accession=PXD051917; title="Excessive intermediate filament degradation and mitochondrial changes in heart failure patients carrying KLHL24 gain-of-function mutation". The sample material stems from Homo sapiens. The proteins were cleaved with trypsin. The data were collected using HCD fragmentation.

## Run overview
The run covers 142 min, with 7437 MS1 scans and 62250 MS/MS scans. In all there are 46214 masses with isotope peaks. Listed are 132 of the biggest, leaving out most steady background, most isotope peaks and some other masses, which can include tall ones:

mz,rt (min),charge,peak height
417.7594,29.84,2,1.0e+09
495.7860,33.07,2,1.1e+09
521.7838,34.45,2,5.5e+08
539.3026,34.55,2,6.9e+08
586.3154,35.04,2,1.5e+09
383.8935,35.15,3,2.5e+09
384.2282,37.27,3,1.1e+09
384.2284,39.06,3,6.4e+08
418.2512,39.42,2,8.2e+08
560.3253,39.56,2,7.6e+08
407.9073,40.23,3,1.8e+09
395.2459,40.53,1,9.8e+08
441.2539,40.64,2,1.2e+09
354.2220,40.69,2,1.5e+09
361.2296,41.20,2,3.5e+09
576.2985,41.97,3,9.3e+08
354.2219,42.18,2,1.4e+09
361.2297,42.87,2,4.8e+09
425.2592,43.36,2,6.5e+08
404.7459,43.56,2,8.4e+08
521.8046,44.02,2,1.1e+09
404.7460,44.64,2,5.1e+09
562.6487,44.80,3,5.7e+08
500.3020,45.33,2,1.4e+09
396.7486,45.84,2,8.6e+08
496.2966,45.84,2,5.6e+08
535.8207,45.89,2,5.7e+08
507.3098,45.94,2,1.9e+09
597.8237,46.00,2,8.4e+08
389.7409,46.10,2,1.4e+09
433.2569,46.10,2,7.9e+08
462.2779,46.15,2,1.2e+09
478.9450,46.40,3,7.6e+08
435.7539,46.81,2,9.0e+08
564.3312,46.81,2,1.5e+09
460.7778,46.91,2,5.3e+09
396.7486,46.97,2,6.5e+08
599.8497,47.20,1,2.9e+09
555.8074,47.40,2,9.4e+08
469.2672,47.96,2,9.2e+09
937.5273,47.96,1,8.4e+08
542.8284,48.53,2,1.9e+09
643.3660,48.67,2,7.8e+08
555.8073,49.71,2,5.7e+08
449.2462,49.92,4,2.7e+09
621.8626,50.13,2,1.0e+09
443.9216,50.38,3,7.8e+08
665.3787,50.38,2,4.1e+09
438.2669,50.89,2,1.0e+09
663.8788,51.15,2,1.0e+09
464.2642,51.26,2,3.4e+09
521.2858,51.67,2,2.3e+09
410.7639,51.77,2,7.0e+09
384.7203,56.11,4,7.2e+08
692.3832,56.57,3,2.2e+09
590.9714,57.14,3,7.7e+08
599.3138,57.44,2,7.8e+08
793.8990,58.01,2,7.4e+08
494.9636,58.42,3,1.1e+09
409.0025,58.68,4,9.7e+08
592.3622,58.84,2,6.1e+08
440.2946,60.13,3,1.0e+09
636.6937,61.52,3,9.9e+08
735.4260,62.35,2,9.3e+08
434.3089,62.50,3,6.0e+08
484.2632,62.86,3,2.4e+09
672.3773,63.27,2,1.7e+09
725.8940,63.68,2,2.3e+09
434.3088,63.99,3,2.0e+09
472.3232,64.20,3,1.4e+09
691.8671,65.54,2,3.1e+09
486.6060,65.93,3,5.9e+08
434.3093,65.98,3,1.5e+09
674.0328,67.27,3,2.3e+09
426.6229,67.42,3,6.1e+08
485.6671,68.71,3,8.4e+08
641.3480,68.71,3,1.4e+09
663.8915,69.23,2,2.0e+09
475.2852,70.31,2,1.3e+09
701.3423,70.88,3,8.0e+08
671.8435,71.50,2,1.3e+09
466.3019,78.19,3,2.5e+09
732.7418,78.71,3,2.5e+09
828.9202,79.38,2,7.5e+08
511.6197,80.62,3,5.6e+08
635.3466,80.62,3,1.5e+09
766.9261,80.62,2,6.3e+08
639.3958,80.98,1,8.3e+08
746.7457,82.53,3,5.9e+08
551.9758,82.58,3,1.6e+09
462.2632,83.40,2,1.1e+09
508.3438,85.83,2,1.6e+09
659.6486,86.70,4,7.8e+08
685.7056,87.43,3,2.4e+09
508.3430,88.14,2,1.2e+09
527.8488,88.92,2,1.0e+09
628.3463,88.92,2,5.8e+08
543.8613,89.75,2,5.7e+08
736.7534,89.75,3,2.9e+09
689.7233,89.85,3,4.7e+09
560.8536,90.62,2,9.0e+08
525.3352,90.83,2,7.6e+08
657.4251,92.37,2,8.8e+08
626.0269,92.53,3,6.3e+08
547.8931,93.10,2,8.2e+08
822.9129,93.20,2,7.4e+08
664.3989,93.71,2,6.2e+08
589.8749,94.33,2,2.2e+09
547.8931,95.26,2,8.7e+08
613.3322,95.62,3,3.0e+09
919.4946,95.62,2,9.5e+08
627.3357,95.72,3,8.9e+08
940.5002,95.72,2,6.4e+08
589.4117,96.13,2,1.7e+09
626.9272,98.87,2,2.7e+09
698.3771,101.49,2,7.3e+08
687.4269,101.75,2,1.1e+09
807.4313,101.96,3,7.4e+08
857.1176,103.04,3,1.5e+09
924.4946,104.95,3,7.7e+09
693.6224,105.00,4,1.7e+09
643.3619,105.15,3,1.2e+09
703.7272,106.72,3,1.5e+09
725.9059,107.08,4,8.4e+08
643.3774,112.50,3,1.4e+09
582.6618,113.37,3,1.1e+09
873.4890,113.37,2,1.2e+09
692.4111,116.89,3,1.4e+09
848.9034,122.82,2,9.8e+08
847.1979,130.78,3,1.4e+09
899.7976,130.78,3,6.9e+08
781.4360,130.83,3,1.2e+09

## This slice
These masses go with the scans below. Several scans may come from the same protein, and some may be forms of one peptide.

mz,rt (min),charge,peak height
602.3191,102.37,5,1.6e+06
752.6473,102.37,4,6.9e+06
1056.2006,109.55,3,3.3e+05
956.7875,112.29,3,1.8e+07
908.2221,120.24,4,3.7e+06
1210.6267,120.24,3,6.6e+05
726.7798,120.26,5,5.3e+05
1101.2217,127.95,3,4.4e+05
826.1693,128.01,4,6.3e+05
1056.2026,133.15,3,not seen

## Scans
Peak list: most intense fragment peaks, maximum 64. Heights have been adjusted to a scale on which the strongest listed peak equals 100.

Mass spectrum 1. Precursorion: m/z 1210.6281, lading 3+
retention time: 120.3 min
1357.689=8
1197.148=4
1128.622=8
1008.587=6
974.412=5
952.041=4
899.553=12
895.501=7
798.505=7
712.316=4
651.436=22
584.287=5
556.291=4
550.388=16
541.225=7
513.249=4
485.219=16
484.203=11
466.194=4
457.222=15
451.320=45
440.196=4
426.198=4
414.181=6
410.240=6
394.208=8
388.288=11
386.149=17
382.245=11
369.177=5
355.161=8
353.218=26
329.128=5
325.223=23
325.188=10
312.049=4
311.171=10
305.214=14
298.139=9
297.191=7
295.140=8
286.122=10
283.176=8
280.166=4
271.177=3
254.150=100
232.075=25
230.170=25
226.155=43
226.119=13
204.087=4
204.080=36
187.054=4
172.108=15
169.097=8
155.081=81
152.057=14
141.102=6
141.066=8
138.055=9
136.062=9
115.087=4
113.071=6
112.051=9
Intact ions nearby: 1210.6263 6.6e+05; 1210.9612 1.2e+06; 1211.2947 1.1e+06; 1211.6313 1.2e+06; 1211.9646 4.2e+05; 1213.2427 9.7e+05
Peak labels:
y1 +K[+304.2071]: 451.320
y2 +V: 550.388
y3 +T: 651.436
y4 +F: 798.505
y5 +T: 899.553
y7 +ND: 1128.622
y9 +ND: 1357.689
y10^2+ +K[+304.2071]: 895.501
y11^2+ +I: 952.041
y12^2+ +I: 1008.587
y15^2+ +DFD: 1197.148
b2 +C[+57.0215]A: 232.075
b3 +P: 329.128
b4 +G: 386.149
b5 +V: 485.219
b6 +V: 584.287
a2: 204.080
a5: 457.222
a6: 556.291
int(APG): 226.119
int(PGV): 254.150
int(PAE): 298.139
int(APGV): 325.188
int(PGVV): 353.218
int(GPAE): 355.161
int(PAEA): 369.177
int(PGVVG): 410.240
int(PAEAD): 484.203
cleaved tag: 305.214
Peptide call: C[+57.0215]APGVVGPAEADIDFDIIK[+304.2071]NDNDTFTVK[+304.2071], confident, 99%
From: Filamin-C (FLNC, Q14315)

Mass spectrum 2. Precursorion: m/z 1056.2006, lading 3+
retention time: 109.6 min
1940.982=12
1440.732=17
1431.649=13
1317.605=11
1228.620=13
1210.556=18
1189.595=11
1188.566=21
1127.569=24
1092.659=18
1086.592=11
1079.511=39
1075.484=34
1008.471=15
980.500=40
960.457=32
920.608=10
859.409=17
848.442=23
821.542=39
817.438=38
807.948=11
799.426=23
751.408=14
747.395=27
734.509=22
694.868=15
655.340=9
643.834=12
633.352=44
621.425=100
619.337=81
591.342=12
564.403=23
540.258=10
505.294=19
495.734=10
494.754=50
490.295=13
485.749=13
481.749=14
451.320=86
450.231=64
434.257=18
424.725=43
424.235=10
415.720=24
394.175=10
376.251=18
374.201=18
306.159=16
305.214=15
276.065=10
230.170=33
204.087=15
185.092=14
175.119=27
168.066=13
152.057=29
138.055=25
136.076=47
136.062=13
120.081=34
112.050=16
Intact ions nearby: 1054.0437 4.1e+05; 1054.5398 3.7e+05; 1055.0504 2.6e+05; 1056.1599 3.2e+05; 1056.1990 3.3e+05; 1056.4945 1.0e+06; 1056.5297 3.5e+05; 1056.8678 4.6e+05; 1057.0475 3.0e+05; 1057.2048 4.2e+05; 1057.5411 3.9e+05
Peak labels:
y1 +K[+304.2071]: 451.320
y2 +I: 564.403
y3 +G: 621.425
y4 +I: 734.509
y5 +S: 821.542
y6 +V: 920.608
y8 +GD: 1092.659
b1 +[+304.2071]-A: 376.251
b2 +N: 490.295
b3 +E: 619.337
b5 +PT: 817.438
b6 +Y: 980.500
b7 +F: 1127.569
b8 +T: 1228.620
b5-18: 799.426
a3: 591.342
int(DC[+57.0215]): 276.065
immonium F: 120.081
immonium Y: 136.076
cleaved tag: 305.214
Peptide call: [+304.2071]-ANEPTYFTVDC[+57.0215]SEAGQGDVSIGIK[+304.2071], confident, 99%
From: Filamin-C (FLNC, Q14315)
Likely interfering peptide: [+304.2071]-EAQNTC[+57.0215]AMLTTFNEIDM[+15.9949]SNIQEMR, charge 3, m/z 1056.49; its peaks: y1 175.119, y2 306.159, b2 505.294, b3 633.352, b4 747.395, b5 848.442, b6 1008.471, b7 1079.511, b8 1210.556

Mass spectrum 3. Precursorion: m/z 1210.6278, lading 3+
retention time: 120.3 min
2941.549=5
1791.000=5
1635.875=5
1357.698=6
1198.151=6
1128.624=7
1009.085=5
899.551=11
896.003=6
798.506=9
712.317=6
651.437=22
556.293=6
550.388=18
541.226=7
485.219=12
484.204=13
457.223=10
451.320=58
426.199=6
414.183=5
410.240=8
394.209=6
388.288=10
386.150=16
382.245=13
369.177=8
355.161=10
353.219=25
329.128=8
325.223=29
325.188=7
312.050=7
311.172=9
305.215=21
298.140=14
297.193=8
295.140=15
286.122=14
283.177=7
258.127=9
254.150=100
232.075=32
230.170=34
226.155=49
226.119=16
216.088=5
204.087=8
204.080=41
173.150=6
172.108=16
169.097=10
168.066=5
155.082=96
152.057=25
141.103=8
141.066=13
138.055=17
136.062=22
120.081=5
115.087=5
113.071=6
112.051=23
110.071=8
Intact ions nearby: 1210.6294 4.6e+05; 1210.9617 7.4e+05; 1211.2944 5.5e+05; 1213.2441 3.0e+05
The same precursor as scan 1 and at about the same time. The peaks in common include scan 1's b5, y1, y2, y3, y4, y5, y7 and y9.
Peak labels:
y1 +K[+304.2071]: 451.320
y2 +V: 550.388
y3 +T: 651.437
y4 +F: 798.506
y5 +T: 899.551
y7 +ND: 1128.624
y9 +ND: 1357.698
b2 +C[+57.0215]A: 232.075
b3 +P: 329.128
b4 +G: 386.150
b5 +V: 485.219
a2: 204.080
a5: 457.223
int(APG): 226.119
int(PGV): 254.150
int(PAE): 298.140
int(APGV): 325.188
int(PGVV): 353.219
int(GPAE): 355.161
int(PAEA): 369.177
int(PGVVG): 410.240
int(PAEAD): 484.204
immonium F: 120.081
cleaved tag: 305.215
Peptide call: C[+57.0215]APGVVGPAEADIDFDIIK[+304.2071]NDNDTFTVK[+304.2071], probable, 90%
From: Filamin-C (FLNC, Q14315)

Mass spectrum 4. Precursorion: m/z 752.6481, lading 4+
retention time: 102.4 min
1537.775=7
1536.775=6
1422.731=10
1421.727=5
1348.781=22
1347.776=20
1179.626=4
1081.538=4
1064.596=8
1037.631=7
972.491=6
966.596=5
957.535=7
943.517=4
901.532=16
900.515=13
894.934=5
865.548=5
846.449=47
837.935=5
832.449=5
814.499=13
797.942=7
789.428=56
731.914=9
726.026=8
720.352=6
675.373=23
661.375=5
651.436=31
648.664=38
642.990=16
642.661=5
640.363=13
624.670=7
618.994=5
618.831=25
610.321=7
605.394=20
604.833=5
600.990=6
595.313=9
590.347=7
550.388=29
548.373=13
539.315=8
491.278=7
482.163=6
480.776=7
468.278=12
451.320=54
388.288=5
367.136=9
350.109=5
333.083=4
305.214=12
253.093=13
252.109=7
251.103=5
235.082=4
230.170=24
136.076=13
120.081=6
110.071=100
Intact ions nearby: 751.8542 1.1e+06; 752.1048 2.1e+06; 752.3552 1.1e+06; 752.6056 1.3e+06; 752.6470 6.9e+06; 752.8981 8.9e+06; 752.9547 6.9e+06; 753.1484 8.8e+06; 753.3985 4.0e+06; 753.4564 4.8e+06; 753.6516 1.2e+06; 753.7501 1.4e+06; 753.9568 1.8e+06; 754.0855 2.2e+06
Peak labels:
y1 +K[+304.2071]: 451.320
y2 +V: 550.388
y3 +T: 651.436
y4 +Y: 814.499
y5 +S: 901.532
y6 +Y: 1064.596
y7 +D: 1179.626
b2 +[+304.2071]-GE: 491.278
b3 +V: 590.347
b6^2+ +VRD: 480.776
b8^2+ +FE: 618.831
b9^2+ +I: 675.373
b10^2+ +I: 731.914
b11^2+ +D: 789.428
b12^2+ +N: 846.449
b13^3+ +H: 610.321
b14^2+ +D: 972.491
b14^3+: 648.664
b6-17: 943.517
b12-17^2+: 837.935
int(YS): 251.103
int(NH): 252.109
int(HD): 253.093
int(DNH): 367.136
int(DNHD): 482.163
immonium H: 110.071
immonium F: 120.081
immonium Y: 136.076
cleaved tag: 305.214
Peptide call: [+304.2071]-GEVVRDFEIIDNHDYSYTVK[+304.2071], confident, 99%
From: Filamin-C (FLNC, Q14315)

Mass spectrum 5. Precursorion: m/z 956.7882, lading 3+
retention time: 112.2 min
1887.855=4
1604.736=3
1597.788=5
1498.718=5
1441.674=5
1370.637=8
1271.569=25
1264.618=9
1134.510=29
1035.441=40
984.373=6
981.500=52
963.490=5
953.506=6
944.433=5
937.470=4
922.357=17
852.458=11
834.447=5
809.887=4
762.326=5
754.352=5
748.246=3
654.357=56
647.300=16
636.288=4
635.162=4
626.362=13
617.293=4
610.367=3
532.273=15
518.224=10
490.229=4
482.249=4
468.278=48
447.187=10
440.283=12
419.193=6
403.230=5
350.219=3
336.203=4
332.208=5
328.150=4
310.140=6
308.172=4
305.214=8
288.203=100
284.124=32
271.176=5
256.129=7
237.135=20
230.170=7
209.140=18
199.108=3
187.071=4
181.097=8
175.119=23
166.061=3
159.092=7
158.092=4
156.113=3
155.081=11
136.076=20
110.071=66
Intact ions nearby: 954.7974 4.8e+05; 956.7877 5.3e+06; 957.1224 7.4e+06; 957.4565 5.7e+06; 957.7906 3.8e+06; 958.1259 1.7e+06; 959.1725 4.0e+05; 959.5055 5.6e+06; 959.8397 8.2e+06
Peak labels:
y1 +R: 175.119
y2 +I: 288.203
y3 +D: 403.230
y4 +E: 532.273
y5 +D: 647.300
y6 +D: 762.326
y7 +C[+57.0215]: 922.357
y8 +I: 1035.441
y8^2+: 518.224
y9 +V: 1134.510
y10 +H: 1271.569
y10^2+: 636.288
y11 +V: 1370.637
y12 +A: 1441.674
y13 +Y: 1604.736
y16 +PGE: 1887.855
y16^2+: 944.433
b1 +[+304.2071]-Y: 468.278
b2 +W: 654.357
b4 +PT: 852.458
b5 +E: 981.500
b8 +PGE: 1264.618
b10 +YA: 1498.718
b11 +V: 1597.788
y1-17: 158.092
y2-17: 271.176
b4-18: 834.447
b5-18: 963.490
a1: 440.283
a2: 626.362
a5: 953.506
int(PG): 155.081
int(PT-18): 181.097
int(GE): 187.071
int(PT): 199.108
int(VH-28): 209.140
int(VH): 237.135
int(EPG): 284.124
int(AVH): 308.172
int(PTE-18): 310.140
int(PTE): 328.150
int(VHV): 336.203
int(HVI): 350.219
int(PGEY): 447.187
int(PGEYAV): 617.293
immonium H: 110.071
immonium Y: 136.076
immonium W: 159.092
cleaved tag: 305.214
Peptide call: [+304.2071]-YWPTEPGEYAVHVIC[+57.0215]DDEDIR, confident, 99%
From: Filamin-C (FLNC, Q14315)

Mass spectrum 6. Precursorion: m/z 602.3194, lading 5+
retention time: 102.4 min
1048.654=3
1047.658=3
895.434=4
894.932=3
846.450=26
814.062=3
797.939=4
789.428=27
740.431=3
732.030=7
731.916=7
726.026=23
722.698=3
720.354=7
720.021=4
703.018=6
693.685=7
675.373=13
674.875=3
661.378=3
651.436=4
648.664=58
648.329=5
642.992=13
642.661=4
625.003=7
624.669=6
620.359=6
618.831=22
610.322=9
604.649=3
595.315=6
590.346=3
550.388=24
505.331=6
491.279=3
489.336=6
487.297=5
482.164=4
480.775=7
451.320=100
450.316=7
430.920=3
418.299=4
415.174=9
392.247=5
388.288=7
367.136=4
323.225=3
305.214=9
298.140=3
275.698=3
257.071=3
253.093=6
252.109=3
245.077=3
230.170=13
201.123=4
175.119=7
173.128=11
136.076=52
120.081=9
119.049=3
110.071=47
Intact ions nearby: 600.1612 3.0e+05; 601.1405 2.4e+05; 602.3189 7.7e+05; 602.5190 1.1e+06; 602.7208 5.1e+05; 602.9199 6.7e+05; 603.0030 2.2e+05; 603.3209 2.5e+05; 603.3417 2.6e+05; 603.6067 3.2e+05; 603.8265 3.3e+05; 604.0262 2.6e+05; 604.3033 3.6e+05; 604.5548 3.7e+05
The same neutral mass as scan 4, in a different charge state and at about the same time. Shared peaks include that scan's b10^2+, b11^2+, b12^2+, b13^3+, b14^3+, y1, y2 and y3.
Peak labels:
y1 +K[+304.2071]: 451.320
y2 +V: 550.388
y2^2+: 275.698
y3 +T: 651.436
b2 +[+304.2071]-GE: 491.279
b3 +V: 590.346
b6^2+ +VRD: 480.775
b8^2+ +FE: 618.831
b9^2+ +I: 675.373
b10^2+ +I: 731.916
b11^2+ +D: 789.428
b12^2+ +N: 846.450
b13^3+ +H: 610.322
b14^3+ +D: 648.664
b15^3+ +Y: 703.018
b16^3+ +S: 732.030
int(TV-28): 173.128
int(TV): 201.123
int(NH): 252.109
int(HD): 253.093
int(DNH): 367.136
int(DNHD): 482.164
immonium H: 110.071
immonium F: 120.081
immonium Y: 136.076
cleaved tag: 305.214
Peptide call: [+304.2071]-GEVVRDFEIIDNHDYSYTVK[+304.2071], confident, 99%
From: Filamin-C (FLNC, Q14315)

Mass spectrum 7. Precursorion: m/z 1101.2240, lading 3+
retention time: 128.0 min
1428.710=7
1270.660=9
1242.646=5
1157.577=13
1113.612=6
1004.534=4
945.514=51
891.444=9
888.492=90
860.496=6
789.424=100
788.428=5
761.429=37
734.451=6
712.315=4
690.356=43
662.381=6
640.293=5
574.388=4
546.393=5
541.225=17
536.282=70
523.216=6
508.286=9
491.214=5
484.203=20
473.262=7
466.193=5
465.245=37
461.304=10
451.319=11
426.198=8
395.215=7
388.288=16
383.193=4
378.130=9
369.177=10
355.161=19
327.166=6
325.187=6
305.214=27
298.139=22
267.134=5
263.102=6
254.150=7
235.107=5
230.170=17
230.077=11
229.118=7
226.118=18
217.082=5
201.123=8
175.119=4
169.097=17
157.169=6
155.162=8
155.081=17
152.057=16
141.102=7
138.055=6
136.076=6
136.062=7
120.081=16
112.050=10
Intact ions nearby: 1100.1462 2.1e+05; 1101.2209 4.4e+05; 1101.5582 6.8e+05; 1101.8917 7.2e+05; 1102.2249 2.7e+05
Peak labels:
y2 +TF: 267.134
y7: 1157.577
y8 +I: 1270.660
b1 +[+304.2071]-C[+57.0215]: 465.245
b2 +A: 536.282
b4 +PG: 690.356
b5 +V: 789.424
b6 +V: 888.492
b7 +G: 945.514
b9 +PA: 1113.612
b10 +E: 1242.646
b12 +AD: 1428.710
a2: 508.286
a5: 761.429
a6: 860.496
int(AP-28): 141.102
int(PG): 155.081
int(AP): 169.097
int(DI-28): 201.123
int(DT): 217.082
int(APG): 226.118
int(DI): 229.118
int(ND): 230.077
int(DF-28): 235.107
int(PGV): 254.150
int(DF): 263.102
int(PAE): 298.139
int(APGV): 325.187
int(GPAE): 355.161
int(PAEA): 369.177
int(DFD): 378.130
int(PAEAD): 484.203
int(DIDF): 491.214
int(IK[+304.2071]): 546.393
int(K[+304.2071]ND): 662.381
immonium F: 120.081
cleaved tag: 305.214
Peptide call: [+304.2071]-C[+57.0215]APGVVGPAEADIDFDIIK[+304.2071]NDNDTF, confident, 99%
From: Filamin-C (FLNC, Q14315)

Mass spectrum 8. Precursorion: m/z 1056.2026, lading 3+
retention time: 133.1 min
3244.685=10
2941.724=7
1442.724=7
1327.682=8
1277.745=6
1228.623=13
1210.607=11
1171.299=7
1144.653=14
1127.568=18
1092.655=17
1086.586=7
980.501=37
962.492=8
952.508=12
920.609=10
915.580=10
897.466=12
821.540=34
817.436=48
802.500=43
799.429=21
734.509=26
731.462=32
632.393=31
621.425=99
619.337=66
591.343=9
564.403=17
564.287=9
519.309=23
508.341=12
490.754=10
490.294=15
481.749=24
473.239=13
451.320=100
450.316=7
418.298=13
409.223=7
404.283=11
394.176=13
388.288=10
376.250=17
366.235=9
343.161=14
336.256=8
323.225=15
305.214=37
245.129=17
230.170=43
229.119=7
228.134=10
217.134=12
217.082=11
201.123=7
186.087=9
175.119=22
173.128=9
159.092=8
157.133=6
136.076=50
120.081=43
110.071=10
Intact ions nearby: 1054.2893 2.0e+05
The same precursor as scan 2, but 24 min later. The peaks in common include scan 2's b8, y1, y2, y3, y4, y5, y6 and y8.
Peak labels:
y1 +K[+304.2071]: 451.320
y2 +I: 564.403
y3 +G: 621.425
y4 +I: 734.509
y5 +S: 821.540
y6 +V: 920.609
y8 +GD: 1092.655
y10 +GQ: 1277.745
b1 +[+304.2071]-A: 376.250
b2 +N: 490.294
b3 +E: 619.337
b5 +PT: 817.436
b6 +Y: 980.501
b7 +F: 1127.568
b8 +T: 1228.623
b9 +V: 1327.682
b5-18: 799.429
b6-18: 962.492
b8-18: 1210.607
a3: 591.343
a6: 952.508
int(TV-28): 173.128
int(GQ): 186.087
int(TV): 201.123
int(SE): 217.082
immonium F: 120.081
immonium Y: 136.076
cleaved tag: 305.214
Peptide call: [+304.2071]-ANEPTYFTVDC[+57.0215]SEAGQGDVSIGIK[+304.2071], confident, 99%
From: Filamin-C (FLNC, Q14315)

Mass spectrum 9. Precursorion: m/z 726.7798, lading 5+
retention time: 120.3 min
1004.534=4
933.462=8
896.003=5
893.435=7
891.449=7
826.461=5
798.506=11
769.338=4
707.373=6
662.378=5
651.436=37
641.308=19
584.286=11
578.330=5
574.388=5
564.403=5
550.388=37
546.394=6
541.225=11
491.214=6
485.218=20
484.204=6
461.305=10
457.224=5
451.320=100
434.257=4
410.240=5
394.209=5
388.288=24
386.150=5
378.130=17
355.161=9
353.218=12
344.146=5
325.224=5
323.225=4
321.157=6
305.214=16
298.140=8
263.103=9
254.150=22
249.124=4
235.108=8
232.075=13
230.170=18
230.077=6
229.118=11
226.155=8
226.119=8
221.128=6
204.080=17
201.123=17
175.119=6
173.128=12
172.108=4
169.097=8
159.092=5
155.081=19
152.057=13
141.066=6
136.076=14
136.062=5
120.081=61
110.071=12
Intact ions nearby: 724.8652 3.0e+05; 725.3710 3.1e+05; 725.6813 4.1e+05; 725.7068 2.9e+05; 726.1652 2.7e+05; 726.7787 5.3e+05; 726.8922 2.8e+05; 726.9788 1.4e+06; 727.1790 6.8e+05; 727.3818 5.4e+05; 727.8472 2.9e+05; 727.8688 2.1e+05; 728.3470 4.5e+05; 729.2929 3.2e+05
The same neutral mass as scan 1, at another charge and at about the same time. The peaks in common include that scan's b2, b4, b5, b6, y1, y2, y3 and y4.
Peak labels:
y1 +K[+304.2071]: 451.320
y2 +V: 550.388
y3 +T: 651.436
y4 +F: 798.506
b2 +C[+57.0215]A: 232.075
b4 +PG: 386.150
b5 +V: 485.218
b6 +V: 584.286
b7 +G: 641.308
a2: 204.080
a5: 457.224
int(PG): 155.081
int(AP): 169.097
int(TV-28): 173.128
int(TV): 201.123
int(TF-28): 221.128
int(APG): 226.119
int(DI): 229.118
int(ND): 230.077
int(DF-28): 235.108
int(TF): 249.124
int(PGV): 254.150
int(DF): 263.103
int(PAE): 298.140
int(DID): 344.146
int(PGVV): 353.218
int(GPAE): 355.161
int(DFD): 378.130
int(PGVVG): 410.240
int(PAEAD): 484.204
int(DIDF): 491.214
int(IK[+304.2071]): 546.394
int(K[+304.2071]ND): 662.378
immonium F: 120.081
cleaved tag: 305.214
Peptide call: C[+57.0215]APGVVGPAEADIDFDIIK[+304.2071]NDNDTFTVK[+304.2071], probable, 90%
From: Filamin-C (FLNC, Q14315)

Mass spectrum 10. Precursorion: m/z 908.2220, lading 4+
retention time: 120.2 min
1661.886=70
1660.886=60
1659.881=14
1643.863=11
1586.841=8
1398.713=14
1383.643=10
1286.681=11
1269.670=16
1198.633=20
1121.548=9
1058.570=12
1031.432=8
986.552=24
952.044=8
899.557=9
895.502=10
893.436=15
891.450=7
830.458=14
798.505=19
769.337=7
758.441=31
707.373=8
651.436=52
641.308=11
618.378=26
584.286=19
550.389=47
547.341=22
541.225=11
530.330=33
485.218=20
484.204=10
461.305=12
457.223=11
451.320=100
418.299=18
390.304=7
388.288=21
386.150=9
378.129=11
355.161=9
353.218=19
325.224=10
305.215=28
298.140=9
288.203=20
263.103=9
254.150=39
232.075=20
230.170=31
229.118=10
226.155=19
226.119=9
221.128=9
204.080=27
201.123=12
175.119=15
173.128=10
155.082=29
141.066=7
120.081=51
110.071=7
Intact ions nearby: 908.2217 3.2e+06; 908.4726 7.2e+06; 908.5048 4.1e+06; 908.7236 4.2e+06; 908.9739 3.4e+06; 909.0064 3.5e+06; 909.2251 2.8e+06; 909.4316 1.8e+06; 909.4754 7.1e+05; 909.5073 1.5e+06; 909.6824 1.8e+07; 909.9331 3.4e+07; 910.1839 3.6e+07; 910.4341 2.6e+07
The same neutral mass as scan 3, in a different charge state and at about the same time. The peaks in common include that scan's b2, b4, b5, y1, y2, y3, y4 and y5.
Peak labels:
y1 +K[+304.2071]: 451.320
y2 +V: 550.389
y3 +T: 651.436
y4 +F: 798.505
y5 +T: 899.557
y10^2+: 895.502
y11^2+ +I: 952.044
b2 +C[+57.0215]A: 232.075
b4 +PG: 386.150
b5 +V: 485.218
b6 +V: 584.286
b7 +G: 641.308
a2: 204.080
a5: 457.223
int(APG): 226.119
int(PGV): 254.150
int(PAE): 298.140
int(PGVV): 353.218
int(GPAE): 355.161
int(DFD): 378.129
int(PAEAD): 484.204
immonium F: 120.081
cleaved tag: 305.215
Peptide call: C[+57.0215]APGVVGPAEADIDFDIIK[+304.2071]NDNDTFTVK[+304.2071], probable, 90%
From: Filamin-C (FLNC, Q14315)

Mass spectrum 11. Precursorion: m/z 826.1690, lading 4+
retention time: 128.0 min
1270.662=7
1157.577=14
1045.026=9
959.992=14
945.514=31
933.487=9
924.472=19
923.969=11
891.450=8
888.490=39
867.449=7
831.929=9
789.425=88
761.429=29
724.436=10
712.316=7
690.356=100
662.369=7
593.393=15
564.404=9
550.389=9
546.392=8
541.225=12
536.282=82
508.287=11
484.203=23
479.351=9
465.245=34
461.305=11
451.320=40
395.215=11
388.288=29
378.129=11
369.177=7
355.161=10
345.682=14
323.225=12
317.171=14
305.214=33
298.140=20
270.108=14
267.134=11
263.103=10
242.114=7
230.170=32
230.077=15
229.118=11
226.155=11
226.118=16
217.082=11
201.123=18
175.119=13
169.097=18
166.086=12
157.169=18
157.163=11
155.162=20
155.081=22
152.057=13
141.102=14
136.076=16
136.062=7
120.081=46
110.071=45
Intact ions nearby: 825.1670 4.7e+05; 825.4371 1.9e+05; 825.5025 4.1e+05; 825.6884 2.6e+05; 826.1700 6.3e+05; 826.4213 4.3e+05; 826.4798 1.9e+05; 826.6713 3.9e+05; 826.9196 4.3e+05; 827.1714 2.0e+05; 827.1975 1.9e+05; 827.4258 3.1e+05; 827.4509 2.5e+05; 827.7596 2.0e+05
Same neutral mass as scan 7, at another charge and at about the same time. Shared peaks include scan 7's b2, b4, b5, b6, b7, y2, y7 and y8.
Peak labels:
y1 +F: 166.086
y2 +T: 267.134
y7: 1157.577
y8 +I: 1270.662
b1 +[+304.2071]-C[+57.0215]: 465.245
b2 +A: 536.282
b4 +PG: 690.356
b5 +V: 789.425
b6 +V: 888.490
b7 +G: 945.514
a2: 508.287
a5: 761.429
int(APG): 226.118
int(PAE): 298.140
int(GPAE): 355.161
int(PAEA): 369.177
int(DFD): 378.129
int(PAEAD): 484.203
immonium F: 120.081
cleaved tag: 305.214
Peptide call: [+304.2071]-C[+57.0215]APGVVGPAEADIDFDIIK[+304.2071]NDNDTF, probable, 90%
From: Filamin-C (FLNC, Q14315)

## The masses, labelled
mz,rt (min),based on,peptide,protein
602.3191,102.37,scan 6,[+304.2071]-GEVVRDFEIIDNHDYSYTVK[+304.2071],FLNC
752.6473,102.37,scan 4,[+304.2071]-GEVVRDFEIIDNHDYSYTVK[+304.2071],FLNC
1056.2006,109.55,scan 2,[+304.2071]-ANEPTYFTVDC[+57.0215]SEAGQGDVSIGIK[+304.2071],FLNC
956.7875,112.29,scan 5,[+304.2071]-YWPTEPGEYAVHVIC[+57.0215]DDEDIR,FLNC
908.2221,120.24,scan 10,C[+57.0215]APGVVGPAEADIDFDIIK[+304.2071]NDNDTFTVK[+304.2071],FLNC
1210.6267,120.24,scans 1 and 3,C[+57.0215]APGVVGPAEADIDFDIIK[+304.2071]NDNDTFTVK[+304.2071],FLNC
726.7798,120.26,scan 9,C[+57.0215]APGVVGPAEADIDFDIIK[+304.2071]NDNDTFTVK[+304.2071],FLNC
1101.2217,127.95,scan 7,[+304.2071]-C[+57.0215]APGVVGPAEADIDFDIIK[+304.2071]NDNDTF,FLNC
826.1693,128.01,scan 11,[+304.2071]-C[+57.0215]APGVVGPAEADIDFDIIK[+304.2071]NDNDTF,FLNC
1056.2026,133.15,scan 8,[+304.2071]-ANEPTYFTVDC[+57.0215]SEAGQGDVSIGIK[+304.2071],FLNC

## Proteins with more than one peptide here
- Scans 1, 2, 3, 4, 5, 6, 7, 8, 9, 10 and 11: 5 peptides of Filamin-C (FLNC, Q14315). These scans cover residues 630-650, 781-832 and 912-931 of its 2725 residues.